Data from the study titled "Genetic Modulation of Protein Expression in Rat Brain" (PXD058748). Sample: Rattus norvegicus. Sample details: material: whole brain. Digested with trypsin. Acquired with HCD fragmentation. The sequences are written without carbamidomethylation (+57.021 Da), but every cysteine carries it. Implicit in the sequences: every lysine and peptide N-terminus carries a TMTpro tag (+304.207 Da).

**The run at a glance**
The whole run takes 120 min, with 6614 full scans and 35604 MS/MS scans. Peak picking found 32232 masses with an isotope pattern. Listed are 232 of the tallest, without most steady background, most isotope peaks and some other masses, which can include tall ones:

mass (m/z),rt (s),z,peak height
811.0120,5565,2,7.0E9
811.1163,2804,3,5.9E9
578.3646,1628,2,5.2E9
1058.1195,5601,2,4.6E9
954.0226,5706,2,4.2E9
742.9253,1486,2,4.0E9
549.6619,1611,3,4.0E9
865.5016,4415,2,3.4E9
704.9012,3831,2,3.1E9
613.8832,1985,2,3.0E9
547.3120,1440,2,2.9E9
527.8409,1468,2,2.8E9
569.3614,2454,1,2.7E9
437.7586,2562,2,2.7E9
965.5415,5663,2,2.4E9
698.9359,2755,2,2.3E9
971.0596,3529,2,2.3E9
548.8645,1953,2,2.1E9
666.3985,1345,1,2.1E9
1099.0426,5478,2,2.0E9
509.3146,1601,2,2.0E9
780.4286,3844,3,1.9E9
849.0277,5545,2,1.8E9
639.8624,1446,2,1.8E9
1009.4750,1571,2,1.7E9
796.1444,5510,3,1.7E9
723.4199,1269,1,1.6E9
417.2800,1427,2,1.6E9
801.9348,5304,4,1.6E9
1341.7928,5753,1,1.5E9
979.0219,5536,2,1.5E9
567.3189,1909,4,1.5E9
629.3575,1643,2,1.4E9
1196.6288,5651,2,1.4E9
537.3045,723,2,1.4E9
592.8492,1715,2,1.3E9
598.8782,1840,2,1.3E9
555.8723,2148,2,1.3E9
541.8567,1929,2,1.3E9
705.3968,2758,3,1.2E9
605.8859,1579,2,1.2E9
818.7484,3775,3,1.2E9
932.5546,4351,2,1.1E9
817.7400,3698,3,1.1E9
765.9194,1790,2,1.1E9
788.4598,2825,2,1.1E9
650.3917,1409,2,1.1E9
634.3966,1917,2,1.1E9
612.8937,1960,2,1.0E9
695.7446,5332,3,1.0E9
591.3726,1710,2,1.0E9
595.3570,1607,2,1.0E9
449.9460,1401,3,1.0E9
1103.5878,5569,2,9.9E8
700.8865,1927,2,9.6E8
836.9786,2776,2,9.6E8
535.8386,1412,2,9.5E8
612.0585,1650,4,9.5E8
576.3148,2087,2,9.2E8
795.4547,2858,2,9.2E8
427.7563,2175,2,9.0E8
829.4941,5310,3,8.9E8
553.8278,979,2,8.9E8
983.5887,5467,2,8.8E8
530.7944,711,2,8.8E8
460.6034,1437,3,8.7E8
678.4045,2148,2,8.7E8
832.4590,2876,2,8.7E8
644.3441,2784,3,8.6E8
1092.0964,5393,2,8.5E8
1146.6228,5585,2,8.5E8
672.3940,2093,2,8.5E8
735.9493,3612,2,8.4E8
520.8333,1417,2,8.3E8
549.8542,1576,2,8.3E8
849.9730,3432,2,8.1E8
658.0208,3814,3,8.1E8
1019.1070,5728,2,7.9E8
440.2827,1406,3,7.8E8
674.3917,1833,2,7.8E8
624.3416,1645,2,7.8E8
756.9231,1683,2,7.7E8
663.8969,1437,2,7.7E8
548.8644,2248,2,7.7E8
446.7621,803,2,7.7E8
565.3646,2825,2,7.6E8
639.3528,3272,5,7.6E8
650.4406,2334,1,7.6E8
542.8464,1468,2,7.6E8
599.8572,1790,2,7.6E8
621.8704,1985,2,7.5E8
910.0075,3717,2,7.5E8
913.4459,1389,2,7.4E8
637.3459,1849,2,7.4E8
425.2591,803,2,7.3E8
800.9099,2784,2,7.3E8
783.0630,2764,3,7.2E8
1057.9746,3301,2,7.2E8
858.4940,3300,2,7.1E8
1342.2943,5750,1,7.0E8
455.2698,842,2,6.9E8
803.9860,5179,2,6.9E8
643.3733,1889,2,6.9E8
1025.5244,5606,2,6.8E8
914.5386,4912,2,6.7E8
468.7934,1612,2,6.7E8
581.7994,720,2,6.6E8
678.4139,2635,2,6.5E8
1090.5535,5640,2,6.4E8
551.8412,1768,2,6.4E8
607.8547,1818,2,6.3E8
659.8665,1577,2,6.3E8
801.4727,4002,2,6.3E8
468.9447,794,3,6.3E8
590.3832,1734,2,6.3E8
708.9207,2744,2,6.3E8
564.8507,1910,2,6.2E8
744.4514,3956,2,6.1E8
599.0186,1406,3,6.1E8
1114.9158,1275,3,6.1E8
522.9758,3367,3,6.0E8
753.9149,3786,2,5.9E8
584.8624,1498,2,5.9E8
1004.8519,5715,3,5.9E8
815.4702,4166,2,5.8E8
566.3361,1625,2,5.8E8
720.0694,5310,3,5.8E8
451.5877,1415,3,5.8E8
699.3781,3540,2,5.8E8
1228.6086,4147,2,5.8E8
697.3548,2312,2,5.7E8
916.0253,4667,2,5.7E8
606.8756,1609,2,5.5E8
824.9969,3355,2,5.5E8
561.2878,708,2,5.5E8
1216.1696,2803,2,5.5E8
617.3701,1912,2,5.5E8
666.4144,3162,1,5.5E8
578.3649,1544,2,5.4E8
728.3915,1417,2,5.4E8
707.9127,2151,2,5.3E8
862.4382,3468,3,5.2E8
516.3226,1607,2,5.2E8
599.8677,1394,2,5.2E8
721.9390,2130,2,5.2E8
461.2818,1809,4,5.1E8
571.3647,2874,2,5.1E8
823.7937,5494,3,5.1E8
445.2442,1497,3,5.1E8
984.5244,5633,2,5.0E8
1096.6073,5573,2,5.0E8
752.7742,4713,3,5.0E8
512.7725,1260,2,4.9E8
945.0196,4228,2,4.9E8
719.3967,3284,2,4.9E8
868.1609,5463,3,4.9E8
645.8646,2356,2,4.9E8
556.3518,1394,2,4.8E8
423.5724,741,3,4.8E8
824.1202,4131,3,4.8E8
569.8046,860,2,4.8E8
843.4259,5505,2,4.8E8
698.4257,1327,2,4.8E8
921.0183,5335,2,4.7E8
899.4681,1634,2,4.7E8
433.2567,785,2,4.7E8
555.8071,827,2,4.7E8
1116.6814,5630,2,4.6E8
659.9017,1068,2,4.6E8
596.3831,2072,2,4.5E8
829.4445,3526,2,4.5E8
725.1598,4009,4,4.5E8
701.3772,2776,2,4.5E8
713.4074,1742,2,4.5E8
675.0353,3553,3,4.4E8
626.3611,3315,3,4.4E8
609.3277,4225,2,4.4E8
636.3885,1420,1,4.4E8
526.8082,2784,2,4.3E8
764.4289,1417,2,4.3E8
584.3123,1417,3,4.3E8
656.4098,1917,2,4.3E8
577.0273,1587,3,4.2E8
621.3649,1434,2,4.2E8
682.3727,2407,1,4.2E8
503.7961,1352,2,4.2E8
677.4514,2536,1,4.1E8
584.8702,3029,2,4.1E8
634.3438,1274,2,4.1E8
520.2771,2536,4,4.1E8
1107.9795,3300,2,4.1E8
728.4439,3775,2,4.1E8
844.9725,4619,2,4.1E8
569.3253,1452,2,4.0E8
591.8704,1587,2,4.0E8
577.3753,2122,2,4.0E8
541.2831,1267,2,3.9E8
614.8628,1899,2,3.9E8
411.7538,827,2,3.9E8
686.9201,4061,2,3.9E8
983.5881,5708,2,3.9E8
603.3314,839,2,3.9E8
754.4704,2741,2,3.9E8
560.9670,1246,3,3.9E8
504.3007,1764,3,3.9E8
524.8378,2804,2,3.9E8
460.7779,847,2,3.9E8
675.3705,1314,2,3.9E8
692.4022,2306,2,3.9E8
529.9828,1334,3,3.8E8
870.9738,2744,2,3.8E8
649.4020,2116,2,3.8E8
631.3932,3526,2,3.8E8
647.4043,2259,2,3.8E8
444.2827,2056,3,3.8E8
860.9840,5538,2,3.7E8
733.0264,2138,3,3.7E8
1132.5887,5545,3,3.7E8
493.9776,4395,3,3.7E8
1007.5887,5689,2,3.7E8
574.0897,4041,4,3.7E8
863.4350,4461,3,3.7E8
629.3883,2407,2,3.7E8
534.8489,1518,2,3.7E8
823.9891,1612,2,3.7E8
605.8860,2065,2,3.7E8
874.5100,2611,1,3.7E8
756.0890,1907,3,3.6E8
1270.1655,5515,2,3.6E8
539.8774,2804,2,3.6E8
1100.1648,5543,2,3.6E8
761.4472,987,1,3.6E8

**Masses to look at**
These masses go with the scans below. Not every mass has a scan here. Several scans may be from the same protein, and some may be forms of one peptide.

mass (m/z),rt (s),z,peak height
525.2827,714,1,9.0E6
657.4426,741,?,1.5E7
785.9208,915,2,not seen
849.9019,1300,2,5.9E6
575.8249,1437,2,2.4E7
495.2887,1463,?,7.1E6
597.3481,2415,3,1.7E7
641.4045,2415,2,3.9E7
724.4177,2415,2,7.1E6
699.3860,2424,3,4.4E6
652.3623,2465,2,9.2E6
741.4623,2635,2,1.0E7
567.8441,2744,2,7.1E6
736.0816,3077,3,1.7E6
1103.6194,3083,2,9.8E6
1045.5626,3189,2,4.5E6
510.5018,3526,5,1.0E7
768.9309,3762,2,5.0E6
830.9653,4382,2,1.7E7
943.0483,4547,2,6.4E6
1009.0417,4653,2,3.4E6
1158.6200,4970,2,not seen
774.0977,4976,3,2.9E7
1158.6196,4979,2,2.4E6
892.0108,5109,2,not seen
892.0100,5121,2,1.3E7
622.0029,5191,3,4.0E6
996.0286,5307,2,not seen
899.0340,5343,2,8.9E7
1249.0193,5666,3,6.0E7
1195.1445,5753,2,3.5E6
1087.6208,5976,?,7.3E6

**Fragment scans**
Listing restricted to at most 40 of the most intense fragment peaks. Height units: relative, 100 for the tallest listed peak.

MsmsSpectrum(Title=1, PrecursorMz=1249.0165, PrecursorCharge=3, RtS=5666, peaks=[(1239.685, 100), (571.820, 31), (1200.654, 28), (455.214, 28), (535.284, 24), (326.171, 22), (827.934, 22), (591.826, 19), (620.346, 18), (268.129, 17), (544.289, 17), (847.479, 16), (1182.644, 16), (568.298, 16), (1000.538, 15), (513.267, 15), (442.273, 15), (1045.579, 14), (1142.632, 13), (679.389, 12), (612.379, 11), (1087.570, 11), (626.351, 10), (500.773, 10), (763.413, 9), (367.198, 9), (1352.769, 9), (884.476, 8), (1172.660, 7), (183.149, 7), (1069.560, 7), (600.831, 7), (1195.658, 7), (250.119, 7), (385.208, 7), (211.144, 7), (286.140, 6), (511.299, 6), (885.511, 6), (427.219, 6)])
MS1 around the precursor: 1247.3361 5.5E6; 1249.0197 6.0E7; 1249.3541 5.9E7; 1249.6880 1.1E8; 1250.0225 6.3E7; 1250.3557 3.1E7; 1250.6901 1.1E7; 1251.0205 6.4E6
Sequence: HGLSSVDSLPLDELPSTVQLLPPPTPAPAPAPAR (0.90)
Protein: Proline-rich transmembrane protein 3 (Prrt3, D3ZWQ0)
Ions assigned: LP-CO internal 183.149 | LP internal 211.144 | PST-H2O internal 268.129 | PST internal 286.140 | PLD internal 326.171 | PTPA internal 367.198 | PSTV internal 385.208 | ELPS internal 427.219 | b(1) 442.273 | PLDE internal 455.214 | b(7)++ 500.773 | y(5) 511.299 | PSTVQ internal 513.267 | b(8)-H2O++ 535.284 | b(8)++ 544.289 | PLDEL internal 568.298 | y(12)++ 571.820 | b(9)-H2O++ 591.826 | b(9)++ 600.831 | b(3) 612.379 | y(13)++ 620.346 | PSTVQL internal 626.351 | y(7) 679.389 | b(12)++ 763.413 | b(13)++ 827.934 | y(9) 847.479 | b(14)++ 884.476 | b(6) 885.511 | b(7) 1000.538 | y(11) 1045.579 | b(8)-H2O 1069.560 | b(8) 1087.570 | y(12) 1142.632 | a(9) 1172.660 | b(9)-H2O 1182.644 | b(9) 1200.654 | y(13) 1239.685 | y(14) 1352.769

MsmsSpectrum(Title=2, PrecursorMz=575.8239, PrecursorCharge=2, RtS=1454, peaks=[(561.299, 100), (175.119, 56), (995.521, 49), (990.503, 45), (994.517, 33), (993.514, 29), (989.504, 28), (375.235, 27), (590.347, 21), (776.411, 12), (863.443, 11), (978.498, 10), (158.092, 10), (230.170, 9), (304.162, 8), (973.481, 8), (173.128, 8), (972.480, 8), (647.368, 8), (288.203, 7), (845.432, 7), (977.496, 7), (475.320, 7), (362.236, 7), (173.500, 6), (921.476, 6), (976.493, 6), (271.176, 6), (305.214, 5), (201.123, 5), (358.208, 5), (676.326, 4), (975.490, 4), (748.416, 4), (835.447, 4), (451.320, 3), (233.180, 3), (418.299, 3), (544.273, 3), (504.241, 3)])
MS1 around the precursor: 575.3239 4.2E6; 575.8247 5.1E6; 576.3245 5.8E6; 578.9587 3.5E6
Sequence: GLDADSLR (0.99)
Protein: Chromatin remodeling regulator CECR2 (Cecr2, F1LYI0)
Ions assigned: y(1)-NH3 158.092 | SL-CO internal 173.128 | y(1) 175.119 | SL internal 201.123 | y(2)-NH3 271.176 | y(2) 288.203 | cleaved tag 305.214 | y(3)-NH3 358.208 | b(1) 362.236 | y(3) 375.235 | b(2) 475.320 | y(5)-NH3 544.273 | y(5) 561.299 | b(3) 590.347 | y(6) 676.326 | a(5) 748.416 | b(5) 776.411 | a(6) 835.447 | b(6)-H2O 845.432 | b(6) 863.443

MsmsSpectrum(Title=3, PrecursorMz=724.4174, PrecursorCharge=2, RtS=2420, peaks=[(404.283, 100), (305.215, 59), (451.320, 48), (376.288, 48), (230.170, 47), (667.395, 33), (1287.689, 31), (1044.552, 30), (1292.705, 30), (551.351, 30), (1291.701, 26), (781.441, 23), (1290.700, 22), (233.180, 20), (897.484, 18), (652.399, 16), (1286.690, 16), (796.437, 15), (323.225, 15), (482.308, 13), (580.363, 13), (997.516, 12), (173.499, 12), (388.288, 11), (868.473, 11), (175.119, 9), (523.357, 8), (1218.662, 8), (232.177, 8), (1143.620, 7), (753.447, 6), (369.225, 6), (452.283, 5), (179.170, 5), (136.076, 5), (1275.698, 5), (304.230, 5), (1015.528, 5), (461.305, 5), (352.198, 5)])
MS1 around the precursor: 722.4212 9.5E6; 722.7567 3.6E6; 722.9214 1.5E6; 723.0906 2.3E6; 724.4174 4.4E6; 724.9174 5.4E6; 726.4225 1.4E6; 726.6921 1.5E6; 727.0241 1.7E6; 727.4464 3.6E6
Sequence: VFTESEK (0.99)
Protein: Semaphorin 4B (Sema4b, F1LSV0)
Ions assigned: cleaved tag 305.215 | a(1) 376.288 | b(1) 404.283 | y(1) 451.320 | a(2) 523.357 | b(2) 551.351 | y(2) 580.363 | b(3) 652.399 | y(3) 667.395 | a(4) 753.447 | b(4) 781.441 | y(4) 796.437 | b(5) 868.473 | y(5) 897.484 | b(6) 997.516 | y(6) 1044.552

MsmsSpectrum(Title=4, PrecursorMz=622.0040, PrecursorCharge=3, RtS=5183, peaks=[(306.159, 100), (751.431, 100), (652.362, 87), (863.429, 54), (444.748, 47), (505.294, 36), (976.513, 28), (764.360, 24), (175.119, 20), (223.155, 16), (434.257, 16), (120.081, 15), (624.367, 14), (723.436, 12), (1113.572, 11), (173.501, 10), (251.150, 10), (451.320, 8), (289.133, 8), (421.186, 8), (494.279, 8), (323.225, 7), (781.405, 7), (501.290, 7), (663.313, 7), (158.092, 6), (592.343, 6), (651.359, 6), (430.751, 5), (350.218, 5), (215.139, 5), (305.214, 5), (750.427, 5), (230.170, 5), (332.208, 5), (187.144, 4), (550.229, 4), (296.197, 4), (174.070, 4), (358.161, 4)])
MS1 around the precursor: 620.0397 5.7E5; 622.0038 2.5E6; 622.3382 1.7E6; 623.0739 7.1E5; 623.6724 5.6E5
Sequence: EAFVHIVTLEDMR (0.99)
Protein: RNA-binding protein 12 (Rbm12, A0A9K3Y8G9)
Ions assigned: immonium F 120.081 | y(1)-NH3 158.092 | y(1) 175.119 | TL-CO internal 187.144 | TL internal 215.139 | HI-CO internal 223.155 | HI internal 251.150 | y(2)-NH3 289.133 | cleaved tag 305.214 | y(2) 306.159 | VHI internal 350.218 | LED internal 358.161 | y(3) 421.186 | b(1) 434.257 | b(5)++ 444.748 | b(6)++ 501.290 | b(2) 505.294 | y(4) 550.229 | b(8)-H2O++ 592.343 | a(3) 624.367 | b(3) 652.362 | y(5) 663.313 | a(4) 723.436 | b(4) 751.431 | y(6) 764.360 | y(7) 863.429 | y(8) 976.513 | y(9) 1113.572

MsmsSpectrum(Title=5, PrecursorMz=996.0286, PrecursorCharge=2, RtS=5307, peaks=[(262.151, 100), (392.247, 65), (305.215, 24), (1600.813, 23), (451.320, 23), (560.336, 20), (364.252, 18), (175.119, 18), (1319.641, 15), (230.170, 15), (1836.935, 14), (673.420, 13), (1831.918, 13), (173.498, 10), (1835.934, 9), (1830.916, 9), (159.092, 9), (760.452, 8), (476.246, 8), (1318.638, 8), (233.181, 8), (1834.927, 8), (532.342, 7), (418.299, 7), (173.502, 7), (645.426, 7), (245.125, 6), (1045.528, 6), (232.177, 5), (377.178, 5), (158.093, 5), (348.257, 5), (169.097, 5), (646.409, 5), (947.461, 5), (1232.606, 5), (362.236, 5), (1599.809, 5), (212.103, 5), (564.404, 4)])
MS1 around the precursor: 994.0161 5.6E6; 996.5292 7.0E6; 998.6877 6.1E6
Sequence: SPAISWVNNLEVDSR (0.99)
Protein: UDP-glucose:glycoprotein glucosyltransferase 1 (Uggt1, Q9JLA3)
Ions assigned: y(1)-NH3 158.093 | immonium W 159.092 | PA internal 169.097 | y(1) 175.119 | y(2)-NH3 245.125 | y(2) 262.151 | cleaved tag 305.215 | a(1) 364.252 | y(3) 377.178 | b(1) 392.247 | y(4) 476.246 | a(3) 532.342 | b(3) 560.336 | a(4) 645.426 | b(4) 673.420 | b(5) 760.452 | y(9) 1045.528 | y(11) 1318.638 | y(14) 1599.809

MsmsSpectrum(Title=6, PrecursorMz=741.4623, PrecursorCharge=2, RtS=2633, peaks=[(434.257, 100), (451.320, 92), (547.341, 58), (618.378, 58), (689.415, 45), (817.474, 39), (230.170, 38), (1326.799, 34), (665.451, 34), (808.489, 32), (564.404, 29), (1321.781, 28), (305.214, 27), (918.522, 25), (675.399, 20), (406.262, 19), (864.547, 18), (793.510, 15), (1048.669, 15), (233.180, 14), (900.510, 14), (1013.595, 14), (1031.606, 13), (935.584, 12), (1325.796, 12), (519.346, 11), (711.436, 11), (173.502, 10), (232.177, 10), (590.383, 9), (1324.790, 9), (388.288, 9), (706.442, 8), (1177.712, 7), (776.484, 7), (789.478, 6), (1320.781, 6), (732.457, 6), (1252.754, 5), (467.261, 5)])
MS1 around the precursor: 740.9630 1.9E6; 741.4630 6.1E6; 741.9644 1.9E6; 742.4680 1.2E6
Sequence: ELAAQTIK (0.99)
Protein: Inter-alpha-trypsin inhibitor heavy chain H1 (Itih1, B2RYM3)
Ions assigned: cleaved tag 305.214 | a(1) 406.262 | b(1) 434.257 | y(1) 451.320 | a(2) 519.346 | b(2) 547.341 | y(2) 564.404 | a(3) 590.383 | b(3) 618.378 | y(3) 665.451 | b(4) 689.415 | precursor-H2O++ 732.457 | y(4)-NH3 776.484 | a(5) 789.478 | y(4) 793.510 | b(5) 817.474 | y(5) 864.547 | b(6)-H2O 900.510 | b(6) 918.522 | y(6) 935.584 | b(7)-H2O 1013.595 | b(7) 1031.606 | y(7) 1048.669

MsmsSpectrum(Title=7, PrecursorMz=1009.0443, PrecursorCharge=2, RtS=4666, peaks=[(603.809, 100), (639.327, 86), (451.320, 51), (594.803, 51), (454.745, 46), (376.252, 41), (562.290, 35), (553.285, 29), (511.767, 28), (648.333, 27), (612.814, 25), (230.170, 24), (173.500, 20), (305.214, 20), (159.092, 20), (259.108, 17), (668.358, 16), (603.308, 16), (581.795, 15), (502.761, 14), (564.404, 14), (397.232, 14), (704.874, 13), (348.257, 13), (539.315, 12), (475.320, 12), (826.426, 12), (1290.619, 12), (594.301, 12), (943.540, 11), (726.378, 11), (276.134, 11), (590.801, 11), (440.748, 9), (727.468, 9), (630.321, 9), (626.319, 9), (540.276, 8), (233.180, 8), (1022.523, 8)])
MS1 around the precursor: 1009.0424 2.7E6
Sequence: AYEGTTFSEYLK (0.99)
Protein: Rab proteins geranylgeranyltransferase component A 1 (Chm, P37727)
Ions assigned: cleaved tag 305.214 | a(1) 348.257 | b(1) 376.252 | y(1) 451.320 | b(2) 539.315 | y(2) 564.404 | b(3) 668.358 | y(3) 727.468 | b(5) 826.426 | y(5) 943.540 | b(9) 1290.619

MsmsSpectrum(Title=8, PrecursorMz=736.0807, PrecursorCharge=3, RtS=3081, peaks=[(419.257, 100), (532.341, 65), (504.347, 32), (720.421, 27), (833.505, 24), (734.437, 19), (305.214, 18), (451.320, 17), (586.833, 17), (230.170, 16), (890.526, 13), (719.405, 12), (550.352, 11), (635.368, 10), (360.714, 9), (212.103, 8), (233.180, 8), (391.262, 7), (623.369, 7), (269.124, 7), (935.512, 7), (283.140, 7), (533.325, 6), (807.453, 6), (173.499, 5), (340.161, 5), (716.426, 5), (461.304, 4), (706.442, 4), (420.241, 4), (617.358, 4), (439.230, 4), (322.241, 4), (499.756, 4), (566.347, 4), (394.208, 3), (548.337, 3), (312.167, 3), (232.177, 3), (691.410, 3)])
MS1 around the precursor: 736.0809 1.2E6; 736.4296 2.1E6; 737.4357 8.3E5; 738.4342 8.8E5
Sequence: GVSSVVGPNAVGASPGDK (0.99)
Protein: DIS3-like exonuclease 2 (Dis3l2, A0A0G2K6W6)
Ions assigned: GPN internal 269.124 | PNA internal 283.140 | cleaved tag 305.214 | GPNA internal 340.161 | y(4)++ 360.714 | PNAVG internal 439.230 | y(1) 451.320 | b(2) 461.304 | b(3) 548.337 | y(2) 566.347 | b(4)-H2O 617.358 | y(3) 623.369 | b(4) 635.368 | a(5) 706.442 | b(5)-H2O 716.426 | y(4) 720.421 | b(5) 734.437 | y(5) 807.453 | b(6) 833.505 | b(7) 890.526 | y(7) 935.512

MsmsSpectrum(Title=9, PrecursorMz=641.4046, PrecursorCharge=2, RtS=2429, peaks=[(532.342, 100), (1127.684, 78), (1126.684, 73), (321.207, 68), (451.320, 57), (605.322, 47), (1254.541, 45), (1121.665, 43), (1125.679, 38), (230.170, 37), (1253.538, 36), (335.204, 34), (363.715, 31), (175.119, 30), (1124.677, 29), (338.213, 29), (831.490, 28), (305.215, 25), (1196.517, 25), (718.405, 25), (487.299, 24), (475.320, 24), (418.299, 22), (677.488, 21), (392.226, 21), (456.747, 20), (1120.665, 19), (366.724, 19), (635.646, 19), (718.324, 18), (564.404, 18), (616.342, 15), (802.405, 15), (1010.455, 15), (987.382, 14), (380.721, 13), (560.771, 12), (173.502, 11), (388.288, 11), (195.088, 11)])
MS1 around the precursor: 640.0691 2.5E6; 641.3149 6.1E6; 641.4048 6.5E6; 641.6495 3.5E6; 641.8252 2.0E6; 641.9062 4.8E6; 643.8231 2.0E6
Sequence: GGADLLK (0.75)
Protein: Upstream binding protein 1 (Predicted), isoform CRA_b (Ubp1_predicted, A6I3M8), if the peptide is right
Ions assigned: cleaved tag 305.215 | y(1) 451.320 | y(2) 564.404 | b(4) 605.322 | y(3) 677.488 | b(5) 718.405 | b(6) 831.490

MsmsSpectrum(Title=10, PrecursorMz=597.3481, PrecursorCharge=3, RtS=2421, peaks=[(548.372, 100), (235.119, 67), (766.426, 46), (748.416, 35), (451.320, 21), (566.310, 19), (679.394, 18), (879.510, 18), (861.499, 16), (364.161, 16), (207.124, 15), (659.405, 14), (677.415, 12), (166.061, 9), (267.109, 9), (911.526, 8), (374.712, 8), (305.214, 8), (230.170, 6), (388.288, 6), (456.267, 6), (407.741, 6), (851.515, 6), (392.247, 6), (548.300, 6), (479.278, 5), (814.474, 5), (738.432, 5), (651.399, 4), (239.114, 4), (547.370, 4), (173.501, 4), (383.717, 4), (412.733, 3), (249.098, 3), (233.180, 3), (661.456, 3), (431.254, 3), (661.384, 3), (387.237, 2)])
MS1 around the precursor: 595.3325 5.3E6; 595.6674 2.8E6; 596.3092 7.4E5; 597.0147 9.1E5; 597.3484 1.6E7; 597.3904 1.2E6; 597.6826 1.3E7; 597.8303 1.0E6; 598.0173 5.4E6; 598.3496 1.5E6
Sequence: SSSLSIPHEPK (0.99)
Protein: SH3 and multiple ankyrin repeat domains protein 3 (Shank3, Q9JLU4)
Ions assigned: PH-CO internal 207.124 | PH internal 235.119 | HE-CO internal 239.114 | HE-H2O internal 249.098 | HE internal 267.109 | cleaved tag 305.214 | PHE internal 364.161 | b(1) 392.247 | y(4)++ 407.741 | y(1) 451.320 | y(5)++ 456.267 | b(2) 479.278 | b(3)-H2O 548.300 | y(2) 548.372 | b(3) 566.310 | a(4) 651.399 | y(3)-H2O 659.405 | b(4)-H2O 661.384 | y(3) 677.415 | b(4) 679.394 | a(5) 738.432 | b(5)-H2O 748.416 | b(5) 766.426 | y(4) 814.474 | a(6) 851.515 | b(6)-H2O 861.499 | b(6) 879.510 | y(5) 911.526

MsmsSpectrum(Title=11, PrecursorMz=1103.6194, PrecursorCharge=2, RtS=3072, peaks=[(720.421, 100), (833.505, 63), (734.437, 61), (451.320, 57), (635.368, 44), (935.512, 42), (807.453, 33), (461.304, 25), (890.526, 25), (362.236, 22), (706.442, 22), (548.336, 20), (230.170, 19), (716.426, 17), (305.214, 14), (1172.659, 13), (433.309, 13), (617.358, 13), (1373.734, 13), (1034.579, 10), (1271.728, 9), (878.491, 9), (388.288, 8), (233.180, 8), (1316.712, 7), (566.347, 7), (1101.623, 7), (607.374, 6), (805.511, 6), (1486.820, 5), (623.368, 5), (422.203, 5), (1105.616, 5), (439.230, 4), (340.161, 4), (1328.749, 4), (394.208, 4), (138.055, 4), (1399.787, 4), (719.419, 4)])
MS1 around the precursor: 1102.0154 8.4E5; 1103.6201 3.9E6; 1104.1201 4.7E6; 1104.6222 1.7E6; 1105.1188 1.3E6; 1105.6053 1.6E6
Same neutral mass as scan 8, at another charge and at about the same time. Recurring here: that scan's b(6), b(7), y(1), y(2), y(3), y(4), y(5) and y(7).
Sequence: GVSSVVGPNAVGASPGDK (0.99)
Protein: DIS3-like exonuclease 2 (Dis3l2, A0A0G2K6W6)
Ions assigned: cleaved tag 305.214 | GPNA internal 340.161 | b(1) 362.236 | a(2) 433.309 | PNAVG internal 439.230 | y(1) 451.320 | b(2) 461.304 | b(3) 548.336 | y(2) 566.347 | a(4) 607.374 | b(4)-H2O 617.358 | y(3) 623.368 | b(4) 635.368 | a(5) 706.442 | b(5)-H2O 716.426 | y(4) 720.421 | b(5) 734.437 | a(6) 805.511 | y(5) 807.453 | b(6) 833.505 | y(6) 878.491 | b(7) 890.526 | y(7) 935.512 | y(8) 1034.579 | b(9) 1101.623 | y(9) 1105.616 | b(10) 1172.659 | b(11) 1271.728 | y(11) 1316.712 | b(12) 1328.749 | y(12) 1373.734 | b(13) 1399.787 | b(14) 1486.820

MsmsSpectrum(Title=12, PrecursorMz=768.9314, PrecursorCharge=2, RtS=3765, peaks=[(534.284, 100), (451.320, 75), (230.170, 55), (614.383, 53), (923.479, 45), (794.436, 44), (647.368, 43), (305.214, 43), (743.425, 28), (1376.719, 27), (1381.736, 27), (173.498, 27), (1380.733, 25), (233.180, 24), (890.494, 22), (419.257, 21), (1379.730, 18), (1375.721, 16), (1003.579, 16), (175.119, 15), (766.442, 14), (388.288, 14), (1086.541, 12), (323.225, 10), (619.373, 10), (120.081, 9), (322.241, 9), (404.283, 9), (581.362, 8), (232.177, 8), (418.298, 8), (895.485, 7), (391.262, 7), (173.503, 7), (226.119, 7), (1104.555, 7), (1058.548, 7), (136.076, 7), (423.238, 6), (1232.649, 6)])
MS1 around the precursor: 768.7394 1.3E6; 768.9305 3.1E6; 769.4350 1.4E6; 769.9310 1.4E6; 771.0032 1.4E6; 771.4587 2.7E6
Sequence: NDLFEYK (0.99)
Protein: Leucine zipper like post translational regulator 1 (Lztr1, A0ABZ3NNP9)
Ions assigned: immonium F 120.081 | immonium Y 136.076 | cleaved tag 305.214 | a(1) 391.262 | b(1) 419.257 | y(1) 451.320 | b(2) 534.284 | y(2) 614.383 | a(3) 619.373 | b(3) 647.368 | y(3) 743.425 | a(4) 766.442 | b(4) 794.436 | y(4) 890.494 | a(5) 895.485 | b(5) 923.479 | y(5) 1003.579 | a(6) 1058.548 | b(6) 1086.541

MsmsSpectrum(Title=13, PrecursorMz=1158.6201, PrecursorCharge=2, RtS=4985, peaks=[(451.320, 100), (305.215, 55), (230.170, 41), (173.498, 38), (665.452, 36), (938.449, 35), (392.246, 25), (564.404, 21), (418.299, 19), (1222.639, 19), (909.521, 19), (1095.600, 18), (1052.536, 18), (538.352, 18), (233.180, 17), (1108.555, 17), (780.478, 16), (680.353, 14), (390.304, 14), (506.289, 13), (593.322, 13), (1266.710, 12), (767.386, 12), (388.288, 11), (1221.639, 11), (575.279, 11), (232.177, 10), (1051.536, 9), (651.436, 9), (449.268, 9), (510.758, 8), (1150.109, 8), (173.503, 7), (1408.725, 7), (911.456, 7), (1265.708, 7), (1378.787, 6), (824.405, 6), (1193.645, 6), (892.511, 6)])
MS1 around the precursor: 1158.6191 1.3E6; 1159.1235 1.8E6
Sequence: SGGSSSGNLGLWEDTLK (0.99)
Protein: GRB10 interacting GYF protein 1 (Gigyf1, A0ABK0LD97)
Ions assigned: cleaved tag 305.215 | b(1) 392.246 | b(2) 449.268 | y(1) 451.320 | b(3) 506.289 | y(2) 564.404 | b(4) 593.322 | y(3) 665.452 | b(5) 680.353 | b(6) 767.386 | y(4) 780.478 | b(7) 824.405 | y(5) 909.521 | b(8) 938.449 | b(9) 1051.536 | y(6) 1095.600 | b(10) 1108.555 | precursor-NH3++ 1150.109 | a(11) 1193.645 | b(11) 1221.639 | y(8) 1265.708 | y(9) 1378.787

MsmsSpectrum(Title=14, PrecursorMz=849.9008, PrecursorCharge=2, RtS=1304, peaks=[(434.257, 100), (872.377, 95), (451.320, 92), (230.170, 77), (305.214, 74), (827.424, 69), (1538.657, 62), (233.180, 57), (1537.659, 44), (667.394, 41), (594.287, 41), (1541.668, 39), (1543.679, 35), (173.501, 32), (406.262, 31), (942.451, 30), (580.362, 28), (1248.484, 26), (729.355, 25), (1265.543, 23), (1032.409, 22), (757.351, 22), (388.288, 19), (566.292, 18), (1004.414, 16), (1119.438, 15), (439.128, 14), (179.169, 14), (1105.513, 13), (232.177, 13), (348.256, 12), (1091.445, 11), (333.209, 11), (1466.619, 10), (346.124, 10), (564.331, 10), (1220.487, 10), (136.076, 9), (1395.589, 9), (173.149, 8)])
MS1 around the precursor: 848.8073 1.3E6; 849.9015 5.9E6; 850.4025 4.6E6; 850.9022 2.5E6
Sequence: ECYDCSEK (0.99)
Protein: 1-phosphatidylinositol 3-phosphate 5-kinase (Pikfyve, A0A8I5YBG1)
Ions assigned: immonium Y 136.076 | cleaved tag 305.214 | a(1) 406.262 | b(1) 434.257 | CYD internal 439.128 | y(1) 451.320 | a(2) 566.292 | y(2) 580.362 | b(2) 594.287 | y(3) 667.394 | a(3) 729.355 | b(3) 757.351 | y(4) 827.424 | b(4) 872.377 | y(5) 942.451 | a(5) 1004.414 | b(5) 1032.409 | a(6) 1091.445 | y(6) 1105.513 | b(6) 1119.438 | a(7) 1220.487 | b(7) 1248.484 | y(7) 1265.543

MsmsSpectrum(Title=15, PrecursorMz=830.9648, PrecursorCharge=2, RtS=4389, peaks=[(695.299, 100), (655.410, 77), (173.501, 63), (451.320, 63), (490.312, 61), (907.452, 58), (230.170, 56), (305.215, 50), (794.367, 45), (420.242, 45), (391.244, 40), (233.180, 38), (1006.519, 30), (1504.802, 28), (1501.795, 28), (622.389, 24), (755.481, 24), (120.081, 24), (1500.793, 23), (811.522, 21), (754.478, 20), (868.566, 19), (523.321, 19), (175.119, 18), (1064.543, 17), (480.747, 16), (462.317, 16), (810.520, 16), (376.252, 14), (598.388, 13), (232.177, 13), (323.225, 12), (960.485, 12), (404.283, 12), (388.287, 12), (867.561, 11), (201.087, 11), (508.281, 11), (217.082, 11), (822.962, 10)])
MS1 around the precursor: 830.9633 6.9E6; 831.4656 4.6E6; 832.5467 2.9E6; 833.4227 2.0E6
Sequence: DCDVLVGFK (0.99)
Protein: Serine incorporator 3 (Serinc3, Q5U2V2)
Ions assigned: immonium F 120.081 | cleaved tag 305.215 | b(1) 420.242 | y(1) 451.320 | y(2) 598.388 | y(3) 655.410 | b(3) 695.299 | y(4) 754.478 | b(4) 794.367 | y(5) 867.561 | b(5) 907.452 | b(6) 1006.519

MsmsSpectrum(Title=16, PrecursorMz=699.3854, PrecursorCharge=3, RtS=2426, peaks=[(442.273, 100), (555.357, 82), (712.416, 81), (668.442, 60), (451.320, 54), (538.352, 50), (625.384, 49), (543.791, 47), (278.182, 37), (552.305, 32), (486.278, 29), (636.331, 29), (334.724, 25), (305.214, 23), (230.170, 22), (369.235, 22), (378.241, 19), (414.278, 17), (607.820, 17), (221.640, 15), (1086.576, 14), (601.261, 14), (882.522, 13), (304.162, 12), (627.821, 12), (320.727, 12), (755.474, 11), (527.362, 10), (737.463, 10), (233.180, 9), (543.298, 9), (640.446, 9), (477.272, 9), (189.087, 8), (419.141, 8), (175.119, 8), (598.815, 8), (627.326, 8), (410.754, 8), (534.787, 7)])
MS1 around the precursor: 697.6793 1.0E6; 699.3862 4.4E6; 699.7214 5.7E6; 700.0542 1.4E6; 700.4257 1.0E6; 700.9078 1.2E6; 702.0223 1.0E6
Sequence: HLLSTDDQGLSSSK (0.99)
Protein: RNA uridylyltransferase (Tut7, A0A8I6GE00)
Ions assigned: ST internal 189.087 | b(1)++ 221.640 | b(2)++ 278.182 | cleaved tag 305.214 | b(3)++ 334.724 | b(4)-H2O++ 369.235 | b(4)++ 378.241 | a(1) 414.278 | STDD internal 419.141 | b(1) 442.273 | y(1) 451.320 | b(6)-H2O++ 477.272 | b(6)++ 486.278 | a(2) 527.362 | b(7)-H2O++ 534.787 | y(2) 538.352 | b(7)++ 543.791 | b(2) 555.357 | b(8)-H2O++ 598.815 | b(8)++ 607.820 | y(3) 625.384 | b(9)-H2O++ 627.326 | b(9)-NH3++ 627.821 | b(9)++ 636.331 | a(3) 640.446 | b(3) 668.442 | y(4) 712.416 | b(4)-H2O 737.463 | b(4) 755.474 | y(6) 882.522 | b(7) 1086.576

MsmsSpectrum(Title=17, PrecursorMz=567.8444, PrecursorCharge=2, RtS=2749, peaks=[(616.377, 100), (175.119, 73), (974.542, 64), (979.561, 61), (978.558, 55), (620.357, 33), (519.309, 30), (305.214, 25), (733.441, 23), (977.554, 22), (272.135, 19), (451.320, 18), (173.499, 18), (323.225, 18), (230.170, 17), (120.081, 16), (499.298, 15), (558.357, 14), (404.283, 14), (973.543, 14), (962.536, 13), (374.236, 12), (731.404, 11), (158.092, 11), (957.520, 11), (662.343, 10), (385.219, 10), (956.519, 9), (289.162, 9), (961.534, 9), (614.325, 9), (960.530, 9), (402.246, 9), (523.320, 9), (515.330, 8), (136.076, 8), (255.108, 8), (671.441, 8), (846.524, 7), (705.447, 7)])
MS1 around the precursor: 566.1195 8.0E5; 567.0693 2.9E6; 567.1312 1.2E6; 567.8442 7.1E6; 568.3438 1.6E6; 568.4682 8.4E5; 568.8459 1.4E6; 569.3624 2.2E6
Sequence: VDTILNR (0.99)
Protein: Collagen alpha-3(VI) chain (Col6a3, A0A8I6AHL9)
Ions assigned: y(1)-NH3 158.092 | y(1) 175.119 | y(2)-NH3 272.135 | y(2) 289.162 | cleaved tag 305.214 | y(3)-NH3 385.219 | y(3) 402.246 | b(1) 404.283 | y(4) 515.330 | b(2) 519.309 | y(5) 616.377 | b(3) 620.357 | a(4) 705.447 | y(6) 731.404 | b(4) 733.441 | b(5) 846.524

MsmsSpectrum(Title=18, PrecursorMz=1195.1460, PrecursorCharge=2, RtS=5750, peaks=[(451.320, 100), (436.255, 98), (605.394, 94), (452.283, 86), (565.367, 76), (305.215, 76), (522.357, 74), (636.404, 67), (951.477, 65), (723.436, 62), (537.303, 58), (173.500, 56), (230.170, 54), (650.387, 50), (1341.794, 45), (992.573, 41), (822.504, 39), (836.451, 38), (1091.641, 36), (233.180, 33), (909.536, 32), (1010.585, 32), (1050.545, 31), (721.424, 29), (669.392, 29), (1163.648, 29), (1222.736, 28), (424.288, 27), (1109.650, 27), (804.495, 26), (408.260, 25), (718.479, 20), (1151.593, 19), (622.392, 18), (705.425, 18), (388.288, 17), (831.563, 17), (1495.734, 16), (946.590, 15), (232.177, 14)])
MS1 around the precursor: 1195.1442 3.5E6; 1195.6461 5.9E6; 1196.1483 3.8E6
Sequence: MTLADDVTLDDLIM[+15.9949]AK (0.99)
Protein: 26S proteasome regulatory subunit 4 (Psmc1, P62193)
Ions assigned: cleaved tag 305.215 | a(1) 408.260 | b(1) 436.255 | y(1) 451.320 | y(2) 522.357 | b(2) 537.303 | y(3)-CH4SO 605.394 | a(3) 622.392 | b(3) 650.387 | y(3) 669.392 | y(4)-CH4SO 718.479 | b(4) 721.424 | y(5)-CH4SO 831.563 | b(5) 836.451 | y(6)-CH4SO 946.590 | b(6) 951.477 | y(6)-H2O 992.573 | y(6) 1010.585 | b(7) 1050.545 | b(8) 1151.593

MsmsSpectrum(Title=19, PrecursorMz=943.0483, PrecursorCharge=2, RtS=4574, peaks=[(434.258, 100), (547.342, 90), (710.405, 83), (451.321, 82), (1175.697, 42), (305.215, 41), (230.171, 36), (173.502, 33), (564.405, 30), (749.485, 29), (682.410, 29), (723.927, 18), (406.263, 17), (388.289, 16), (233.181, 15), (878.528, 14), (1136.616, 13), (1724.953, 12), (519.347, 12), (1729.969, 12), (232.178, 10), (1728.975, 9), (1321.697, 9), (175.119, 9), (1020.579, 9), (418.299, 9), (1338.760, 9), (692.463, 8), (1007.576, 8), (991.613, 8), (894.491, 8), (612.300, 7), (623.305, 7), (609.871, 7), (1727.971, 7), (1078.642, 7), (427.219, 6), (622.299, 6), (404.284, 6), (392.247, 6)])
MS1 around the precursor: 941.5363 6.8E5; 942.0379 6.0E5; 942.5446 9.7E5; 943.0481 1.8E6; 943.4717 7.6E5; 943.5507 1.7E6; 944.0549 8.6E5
Sequence: ELYPSLEGQLK (0.99)
Protein: UDP-glucose:glycoprotein glucosyltransferase 1 (Uggt1, Q9JLA3)
Ions assigned: cleaved tag 305.215 | a(1) 406.263 | PSLE internal 427.219 | b(1) 434.258 | y(1) 451.321 | a(2) 519.347 | b(2) 547.342 | y(2) 564.405 | PSLEGQ internal 612.300 | a(3) 682.410 | y(3) 692.463 | b(3) 710.405 | y(4) 749.485 | y(5) 878.528 | b(5) 894.491 | y(6) 991.613 | b(6) 1007.576 | y(7) 1078.642 | b(7) 1136.616 | y(8) 1175.697 | b(9) 1321.697 | y(9) 1338.760

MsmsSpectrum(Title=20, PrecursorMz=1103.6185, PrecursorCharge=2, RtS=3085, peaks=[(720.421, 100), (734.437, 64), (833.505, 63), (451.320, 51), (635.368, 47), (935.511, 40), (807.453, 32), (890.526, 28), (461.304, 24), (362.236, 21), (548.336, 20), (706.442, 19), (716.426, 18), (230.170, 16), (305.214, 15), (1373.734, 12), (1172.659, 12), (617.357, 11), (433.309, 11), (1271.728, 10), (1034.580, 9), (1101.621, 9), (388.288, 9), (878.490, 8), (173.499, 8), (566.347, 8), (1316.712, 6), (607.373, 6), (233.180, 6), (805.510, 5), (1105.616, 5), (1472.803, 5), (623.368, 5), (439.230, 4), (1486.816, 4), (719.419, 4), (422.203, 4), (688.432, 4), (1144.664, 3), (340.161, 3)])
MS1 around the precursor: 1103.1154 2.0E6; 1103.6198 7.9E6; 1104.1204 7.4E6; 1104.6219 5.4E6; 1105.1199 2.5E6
The same precursor as scan 11 and at about the same time. Shared peaks include that scan's y(4), y(5), y(6), y(7), y(8), y(9), y(11) and y(12).
Sequence: GVSSVVGPNAVGASPGDK (0.99)
Protein: DIS3-like exonuclease 2 (Dis3l2, A0A0G2K6W6)
Ions assigned: cleaved tag 305.214 | GPNA internal 340.161 | b(1) 362.236 | a(2) 433.309 | PNAVG internal 439.230 | y(1) 451.320 | b(2) 461.304 | b(3) 548.336 | y(2) 566.347 | a(4) 607.373 | b(4)-H2O 617.357 | y(3) 623.368 | b(4) 635.368 | a(5) 706.442 | b(5)-H2O 716.426 | y(4) 720.421 | b(5) 734.437 | a(6) 805.510 | y(5) 807.453 | b(6) 833.505 | y(6) 878.490 | b(7) 890.526 | y(7) 935.511 | y(8) 1034.580 | b(9) 1101.621 | y(9) 1105.616 | a(10) 1144.664 | b(10) 1172.659 | b(11) 1271.728 | y(11) 1316.712 | y(12) 1373.734 | y(13) 1472.803 | b(14) 1486.816

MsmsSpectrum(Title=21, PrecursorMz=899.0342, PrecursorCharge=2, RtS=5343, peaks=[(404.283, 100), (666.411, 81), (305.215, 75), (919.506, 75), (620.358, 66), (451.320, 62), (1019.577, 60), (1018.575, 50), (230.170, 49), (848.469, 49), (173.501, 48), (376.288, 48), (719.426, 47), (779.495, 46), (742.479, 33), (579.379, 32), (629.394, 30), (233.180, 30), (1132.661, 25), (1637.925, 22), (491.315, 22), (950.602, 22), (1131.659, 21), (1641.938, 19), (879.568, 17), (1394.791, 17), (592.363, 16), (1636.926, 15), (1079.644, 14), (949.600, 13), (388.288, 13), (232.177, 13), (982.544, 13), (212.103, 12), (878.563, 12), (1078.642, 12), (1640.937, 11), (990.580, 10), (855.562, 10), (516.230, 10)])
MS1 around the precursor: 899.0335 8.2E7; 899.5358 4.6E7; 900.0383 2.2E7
Sequence: VSEVEAVLSQK (0.99)
Protein: Citron rho-interacting kinase (Cit, E9PSL7)
Ions assigned: cleaved tag 305.215 | a(1) 376.288 | b(1) 404.283 | y(1) 451.320 | b(2) 491.315 | y(2) 579.379 | a(3) 592.363 | b(3) 620.358 | y(3) 666.411 | b(4) 719.426 | y(4) 779.495 | b(5) 848.469 | y(5) 878.563 | b(6) 919.506 | y(6) 949.600 | a(7) 990.580 | b(7) 1018.575 | b(7) 13C 1019.577 | y(7) 1078.642 | y(7) 13C 1079.644 | b(8) 1131.659 | b(8) 13C 1132.661
Probable co-eluting peptide: PGGLLLGDEAPNFEANTTIGHIR/3 at m/z 899.48, with b(4) 629.394 | b(5) 742.479 | b(6) 855.562 | y(9) 982.544

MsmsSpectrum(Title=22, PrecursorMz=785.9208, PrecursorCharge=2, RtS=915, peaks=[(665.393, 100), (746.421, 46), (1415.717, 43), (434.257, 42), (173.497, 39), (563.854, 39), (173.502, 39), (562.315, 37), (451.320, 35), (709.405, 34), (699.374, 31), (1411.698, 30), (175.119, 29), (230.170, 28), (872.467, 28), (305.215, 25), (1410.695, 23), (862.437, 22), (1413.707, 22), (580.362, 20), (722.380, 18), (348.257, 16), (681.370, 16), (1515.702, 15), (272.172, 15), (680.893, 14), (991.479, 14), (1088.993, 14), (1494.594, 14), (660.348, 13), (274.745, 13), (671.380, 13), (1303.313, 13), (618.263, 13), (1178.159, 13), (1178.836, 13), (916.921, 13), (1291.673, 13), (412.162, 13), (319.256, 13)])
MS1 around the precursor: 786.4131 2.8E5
Sequence: EQHYEEK (0.99)
Protein: Citron rho-interacting kinase (Cit, E9PSL7)
Ions assigned: cleaved tag 305.215 | b(1) 434.257 | y(1) 451.320 | b(2) 562.315 | y(2) 580.362 | a(3) 671.380 | b(3) 699.374 | y(3) 709.405 | b(4) 862.437 | y(4) 872.467 | b(5) 991.479

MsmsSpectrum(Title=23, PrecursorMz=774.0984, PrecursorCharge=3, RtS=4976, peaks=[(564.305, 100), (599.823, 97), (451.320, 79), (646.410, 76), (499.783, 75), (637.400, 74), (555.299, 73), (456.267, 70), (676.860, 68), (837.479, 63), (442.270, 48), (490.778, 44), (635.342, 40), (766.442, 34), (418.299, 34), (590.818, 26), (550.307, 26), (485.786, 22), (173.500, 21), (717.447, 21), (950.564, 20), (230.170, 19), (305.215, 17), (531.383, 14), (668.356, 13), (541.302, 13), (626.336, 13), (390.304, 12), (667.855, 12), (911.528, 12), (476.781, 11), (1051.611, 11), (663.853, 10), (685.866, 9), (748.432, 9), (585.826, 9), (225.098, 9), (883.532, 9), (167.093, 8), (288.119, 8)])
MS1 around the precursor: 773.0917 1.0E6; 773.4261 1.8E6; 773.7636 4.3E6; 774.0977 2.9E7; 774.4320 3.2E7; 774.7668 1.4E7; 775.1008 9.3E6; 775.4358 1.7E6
Sequence: LIDAGHSEAATIAEWK (0.99)
Protein: Spectrin beta chain (LOC314251, A6HCB4)
Ions assigned: HS internal 225.098 | SEA internal 288.119 | cleaved tag 305.215 | a(1) 390.304 | b(1) 418.299 | y(1) 451.320 | b(6)++ 456.267 | b(7)-H2O++ 490.778 | b(7)++ 499.783 | b(2) 531.383 | b(8)-H2O++ 555.299 | b(8)++ 564.305 | b(9)-H2O++ 590.818 | b(9)++ 599.823 | b(10)-H2O++ 626.336 | b(10)++ 635.342 | y(2) 637.400 | b(3) 646.410 | b(11)-H2O++ 676.860 | b(11)++ 685.866 | b(4) 717.447 | y(3)-H2O 748.432 | y(3) 766.442 | y(4) 837.479 | a(6) 883.532 | b(6) 911.528 | y(5) 950.564 | y(6) 1051.611

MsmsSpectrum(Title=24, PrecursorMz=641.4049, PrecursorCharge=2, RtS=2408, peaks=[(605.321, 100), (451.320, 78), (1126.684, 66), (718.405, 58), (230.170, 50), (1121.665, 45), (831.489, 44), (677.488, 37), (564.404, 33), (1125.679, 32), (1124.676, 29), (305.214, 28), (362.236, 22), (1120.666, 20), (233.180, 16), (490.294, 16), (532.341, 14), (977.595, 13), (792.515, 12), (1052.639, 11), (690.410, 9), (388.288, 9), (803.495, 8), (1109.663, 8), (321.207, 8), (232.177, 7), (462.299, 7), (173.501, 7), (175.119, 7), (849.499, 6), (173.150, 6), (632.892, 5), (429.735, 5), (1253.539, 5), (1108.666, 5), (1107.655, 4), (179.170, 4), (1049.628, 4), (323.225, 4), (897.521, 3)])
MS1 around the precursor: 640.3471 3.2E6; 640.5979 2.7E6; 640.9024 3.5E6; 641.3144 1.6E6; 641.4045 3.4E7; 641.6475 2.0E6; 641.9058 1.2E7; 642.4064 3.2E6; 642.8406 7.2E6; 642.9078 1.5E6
Sequence: GGADLLK (0.95)
Protein: Upstream binding protein 1 (Predicted), isoform CRA_b (Ubp1_predicted, A6I3M8)
Ions assigned: cleaved tag 305.214 | b(1) 362.236 | y(1) 451.320 | a(3) 462.299 | b(3) 490.294 | y(2) 564.404 | b(4) 605.321 | precursor-NH3++ 632.892 | y(3) 677.488 | a(5) 690.410 | b(5) 718.405 | y(4) 792.515 | a(6) 803.495 | b(6) 831.489

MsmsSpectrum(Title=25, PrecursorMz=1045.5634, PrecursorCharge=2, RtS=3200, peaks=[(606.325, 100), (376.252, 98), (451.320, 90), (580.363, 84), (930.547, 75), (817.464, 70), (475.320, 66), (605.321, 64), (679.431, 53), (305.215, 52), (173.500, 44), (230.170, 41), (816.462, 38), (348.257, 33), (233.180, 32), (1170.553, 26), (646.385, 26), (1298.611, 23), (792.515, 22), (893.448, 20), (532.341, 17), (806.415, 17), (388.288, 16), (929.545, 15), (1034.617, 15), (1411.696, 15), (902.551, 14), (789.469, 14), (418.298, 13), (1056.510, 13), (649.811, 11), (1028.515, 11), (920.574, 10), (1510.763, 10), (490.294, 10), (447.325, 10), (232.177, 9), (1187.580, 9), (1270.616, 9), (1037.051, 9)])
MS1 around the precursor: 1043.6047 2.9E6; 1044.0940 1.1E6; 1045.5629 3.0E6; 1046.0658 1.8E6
Sequence: AVGNCSYNQLVEK (0.99)
Protein: Ubiquitin carboxyl-terminal hydrolase (Mindy2, A0ABK0M6W4)
Ions assigned: cleaved tag 305.215 | a(1) 348.257 | b(1) 376.252 | a(2) 447.325 | y(1) 451.320 | b(2) 475.320 | b(3) 532.341 | y(2) 580.363 | b(4) 646.385 | y(3) 679.431 | y(4) 792.515 | b(5) 806.415 | b(6) 893.448 | y(5) 920.574 | a(7) 1028.515 | y(6) 1034.617 | precursor-NH3++ 1037.051 | b(7) 1056.510 | b(8) 1170.553 | a(9) 1270.616 | b(9) 1298.611 | b(10) 1411.696 | b(11) 1510.763

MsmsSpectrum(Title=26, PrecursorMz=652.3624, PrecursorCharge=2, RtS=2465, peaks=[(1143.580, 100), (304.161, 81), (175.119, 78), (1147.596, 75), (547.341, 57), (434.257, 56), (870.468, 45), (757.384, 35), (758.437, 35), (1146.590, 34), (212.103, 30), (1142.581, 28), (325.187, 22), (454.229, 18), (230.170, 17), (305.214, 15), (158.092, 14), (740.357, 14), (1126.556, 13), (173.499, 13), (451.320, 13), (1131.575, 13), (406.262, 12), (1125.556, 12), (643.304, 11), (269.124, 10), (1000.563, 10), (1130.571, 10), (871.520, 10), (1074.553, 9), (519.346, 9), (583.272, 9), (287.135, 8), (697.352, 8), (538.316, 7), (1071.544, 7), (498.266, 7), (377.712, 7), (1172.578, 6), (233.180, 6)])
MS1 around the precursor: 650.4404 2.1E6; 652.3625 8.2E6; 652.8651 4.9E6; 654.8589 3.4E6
Sequence: ELPNIEER (0.99)
Protein: Collagen alpha-3(VI) chain (Col6a3, A0A8I6AHL9)
Ions assigned: y(1)-NH3 158.092 | y(1) 175.119 | PN internal 212.103 | y(2)-NH3 287.135 | y(2) 304.161 | cleaved tag 305.214 | LPN internal 325.187 | a(1) 406.262 | b(1) 434.257 | PNIE internal 454.229 | a(2) 519.346 | b(2) 547.341 | PNIEE internal 583.272 | y(5)-NH3 643.304 | y(6)-NH3 740.357 | y(6) 757.384 | b(4) 758.437 | y(7) 870.468 | b(5) 871.520 | b(6) 1000.563

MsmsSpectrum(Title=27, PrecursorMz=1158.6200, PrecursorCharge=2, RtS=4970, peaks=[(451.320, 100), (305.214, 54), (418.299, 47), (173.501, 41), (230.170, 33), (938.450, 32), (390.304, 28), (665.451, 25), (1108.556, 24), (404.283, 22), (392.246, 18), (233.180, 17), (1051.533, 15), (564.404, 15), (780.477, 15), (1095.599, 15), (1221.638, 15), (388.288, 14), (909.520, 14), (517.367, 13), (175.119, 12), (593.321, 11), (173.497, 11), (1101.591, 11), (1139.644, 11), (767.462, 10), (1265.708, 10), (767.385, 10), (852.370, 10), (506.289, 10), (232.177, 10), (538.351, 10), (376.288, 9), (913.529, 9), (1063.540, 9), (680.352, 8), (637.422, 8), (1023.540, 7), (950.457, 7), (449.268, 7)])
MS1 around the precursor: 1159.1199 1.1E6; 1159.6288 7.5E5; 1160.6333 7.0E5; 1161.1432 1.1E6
Same precursor as scan 13 and at about the same time. Shared peaks include that scan's b(11), y(1), y(2), y(3), y(4), y(5), y(6) and y(8).
Sequence: SGGSSSGNLGLWEDTLK (0.99)
Protein: GRB10 interacting GYF protein 1 (Gigyf1, A0ABK0LD97)
Ions assigned: cleaved tag 305.214 | b(1) 392.246 | b(2) 449.268 | y(1) 451.320 | b(3) 506.289 | y(2) 564.404 | b(4) 593.321 | y(3) 665.451 | b(5) 680.352 | b(6) 767.385 | y(4) 780.477 | y(5) 909.520 | b(8) 938.450 | a(9) 1023.540 | b(9) 1051.533 | y(6) 1095.599 | b(10) 1108.556 | b(11) 1221.638 | y(8) 1265.708

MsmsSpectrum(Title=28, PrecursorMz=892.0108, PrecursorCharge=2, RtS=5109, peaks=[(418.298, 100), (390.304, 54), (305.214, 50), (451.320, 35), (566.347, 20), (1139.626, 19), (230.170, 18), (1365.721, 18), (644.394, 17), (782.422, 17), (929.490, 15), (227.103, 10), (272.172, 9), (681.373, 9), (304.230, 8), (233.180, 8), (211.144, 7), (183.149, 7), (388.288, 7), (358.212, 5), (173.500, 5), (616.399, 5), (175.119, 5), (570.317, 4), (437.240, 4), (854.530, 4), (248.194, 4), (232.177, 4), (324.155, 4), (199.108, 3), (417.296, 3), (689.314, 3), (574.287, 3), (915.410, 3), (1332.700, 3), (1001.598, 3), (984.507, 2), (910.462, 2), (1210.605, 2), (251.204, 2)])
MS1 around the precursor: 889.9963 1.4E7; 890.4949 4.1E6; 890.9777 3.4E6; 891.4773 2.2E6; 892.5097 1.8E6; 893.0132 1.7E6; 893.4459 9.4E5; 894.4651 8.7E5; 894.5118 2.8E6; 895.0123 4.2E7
Sequence: LPEPLFTDDK (0.99)
Protein: Rho GTPase activating protein 23 (Arhgap23, F1M2D4)
Ions assigned: PL-CO internal 183.149 | PE-CO internal 199.108 | PL internal 211.144 | PE internal 227.103 | cleaved tag 305.214 | PEP internal 324.155 | PLF internal 358.212 | a(1) 390.304 | b(1) 418.298 | PEPL internal 437.240 | y(1) 451.320 | y(2) 566.347 | y(7)++ 570.317 | PLFTD internal 574.287 | a(3) 616.399 | b(3) 644.394 | y(3) 681.373 | PLFTDD internal 689.314 | y(4) 782.422 | b(5) 854.530 | y(5) 929.490 | b(6) 1001.598 | y(7) 1139.626 | b(9) 1332.700 | y(9) 1365.721

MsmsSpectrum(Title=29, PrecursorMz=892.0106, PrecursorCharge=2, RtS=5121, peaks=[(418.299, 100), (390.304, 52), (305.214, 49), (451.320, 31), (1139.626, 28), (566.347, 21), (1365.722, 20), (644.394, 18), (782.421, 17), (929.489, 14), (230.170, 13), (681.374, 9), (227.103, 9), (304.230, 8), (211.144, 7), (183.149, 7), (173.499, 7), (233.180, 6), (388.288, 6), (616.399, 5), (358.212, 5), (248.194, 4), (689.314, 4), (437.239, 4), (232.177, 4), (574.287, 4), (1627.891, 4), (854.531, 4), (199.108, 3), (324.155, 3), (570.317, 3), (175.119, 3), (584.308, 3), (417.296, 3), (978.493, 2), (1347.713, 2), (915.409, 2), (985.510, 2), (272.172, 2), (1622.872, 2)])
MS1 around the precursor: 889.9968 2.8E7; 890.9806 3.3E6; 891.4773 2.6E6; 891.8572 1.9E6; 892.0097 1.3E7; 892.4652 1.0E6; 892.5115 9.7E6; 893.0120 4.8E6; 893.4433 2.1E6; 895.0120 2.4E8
Same precursor as scan 28 and at about the same time. The peaks in common include scan 28's y(1), y(2), y(3), y(4), y(5), y(7), y(7)++ and y(9).
Sequence: LPEPLFTDDK (0.99)
Protein: Rho GTPase activating protein 23 (Arhgap23, F1M2D4)
Ions assigned: PL-CO internal 183.149 | PE-CO internal 199.108 | PL internal 211.144 | PE internal 227.103 | cleaved tag 305.214 | PEP internal 324.155 | PLF internal 358.212 | a(1) 390.304 | b(1) 418.299 | PEPL internal 437.239 | y(1) 451.320 | y(2) 566.347 | y(7)++ 570.317 | PLFTD internal 574.287 | PEPLF internal 584.308 | a(3) 616.399 | b(3) 644.394 | y(3) 681.374 | PLFTDD internal 689.314 | y(4) 782.421 | b(5) 854.531 | y(5) 929.489 | y(7) 1139.626 | y(9)-H2O 1347.713 | y(9) 1365.722

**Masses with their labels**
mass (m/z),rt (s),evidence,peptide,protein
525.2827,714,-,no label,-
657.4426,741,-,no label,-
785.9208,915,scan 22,EQHYEEK,Cit
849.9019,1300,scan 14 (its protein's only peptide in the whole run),ECYDCSEK,Pikfyve (rests on one peptide)
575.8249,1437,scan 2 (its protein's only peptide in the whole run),GLDADSLR,Cecr2 (rests on one peptide)
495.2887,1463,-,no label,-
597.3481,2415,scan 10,SSSLSIPHEPK,Shank3
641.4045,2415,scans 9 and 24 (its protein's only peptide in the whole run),GGADLLK,"Upstream binding protein 1 (Predicted), isoform CRA_b (A6I3M8) (rests on one peptide)"
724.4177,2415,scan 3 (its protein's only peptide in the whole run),VFTESEK,Sema4b (rests on one peptide)
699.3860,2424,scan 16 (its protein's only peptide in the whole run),HLLSTDDQGLSSSK,Tut7 (rests on one peptide)
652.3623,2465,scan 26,ELPNIEER,Col6a3
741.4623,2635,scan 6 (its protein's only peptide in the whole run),ELAAQTIK,Itih1 (rests on one peptide)
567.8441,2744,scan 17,VDTILNR,Col6a3
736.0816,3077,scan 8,GVSSVVGPNAVGASPGDK,Dis3l2
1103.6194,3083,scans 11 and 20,GVSSVVGPNAVGASPGDK,Dis3l2
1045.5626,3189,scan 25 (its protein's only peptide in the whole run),AVGNCSYNQLVEK,Mindy2 (rests on one peptide)
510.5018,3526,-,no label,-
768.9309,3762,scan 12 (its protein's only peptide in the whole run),NDLFEYK,Lztr1 (rests on one peptide)
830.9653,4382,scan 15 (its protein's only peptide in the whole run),DCDVLVGFK,Serinc3 (rests on one peptide)
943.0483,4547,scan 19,ELYPSLEGQLK,Uggt1
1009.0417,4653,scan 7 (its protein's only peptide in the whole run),AYEGTTFSEYLK,Chm (rests on one peptide)
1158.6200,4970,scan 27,SGGSSSGNLGLWEDTLK,Gigyf1
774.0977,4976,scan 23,LIDAGHSEAATIAEWK,Spectrin beta chain (A6HCB4)
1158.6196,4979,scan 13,SGGSSSGNLGLWEDTLK,Gigyf1
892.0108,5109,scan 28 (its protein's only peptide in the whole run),LPEPLFTDDK,Arhgap23 (rests on one peptide)
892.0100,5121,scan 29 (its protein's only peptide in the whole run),LPEPLFTDDK,Arhgap23 (rests on one peptide)
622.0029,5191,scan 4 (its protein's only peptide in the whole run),EAFVHIVTLEDMR,Rbm12 (rests on one peptide)
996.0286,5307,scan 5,SPAISWVNNLEVDSR,Uggt1
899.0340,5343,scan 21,VSEVEAVLSQK,Cit
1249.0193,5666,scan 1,HGLSSVDSLPLDELPSTVQLLPPPTPAPAPAPAR,Prrt3
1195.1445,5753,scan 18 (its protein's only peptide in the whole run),MTLADDVTLDDLIM[+15.9949]AK,Psmc1 (rests on one peptide)
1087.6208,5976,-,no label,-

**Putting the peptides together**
- Scans 5 and 19: 2 peptides of UDP-glucose:glycoprotein glucosyltransferase 1 (Uggt1, Q9JLA3). These scans cover residues 292-302 and 455-469 of its 1551 residues.
- Scans 17 and 26: 2 peptides of Collagen alpha-3(VI) chain (Col6a3, A0A8I6AHL9). These scans cover residues 1599-1606 and 1859-1865 of its 3316 residues.
- Scans 21 and 22: 2 peptides of Citron rho-interacting kinase (Cit, E9PSL7). These scans cover residues 478-488 and 759-765 of its 2055 residues.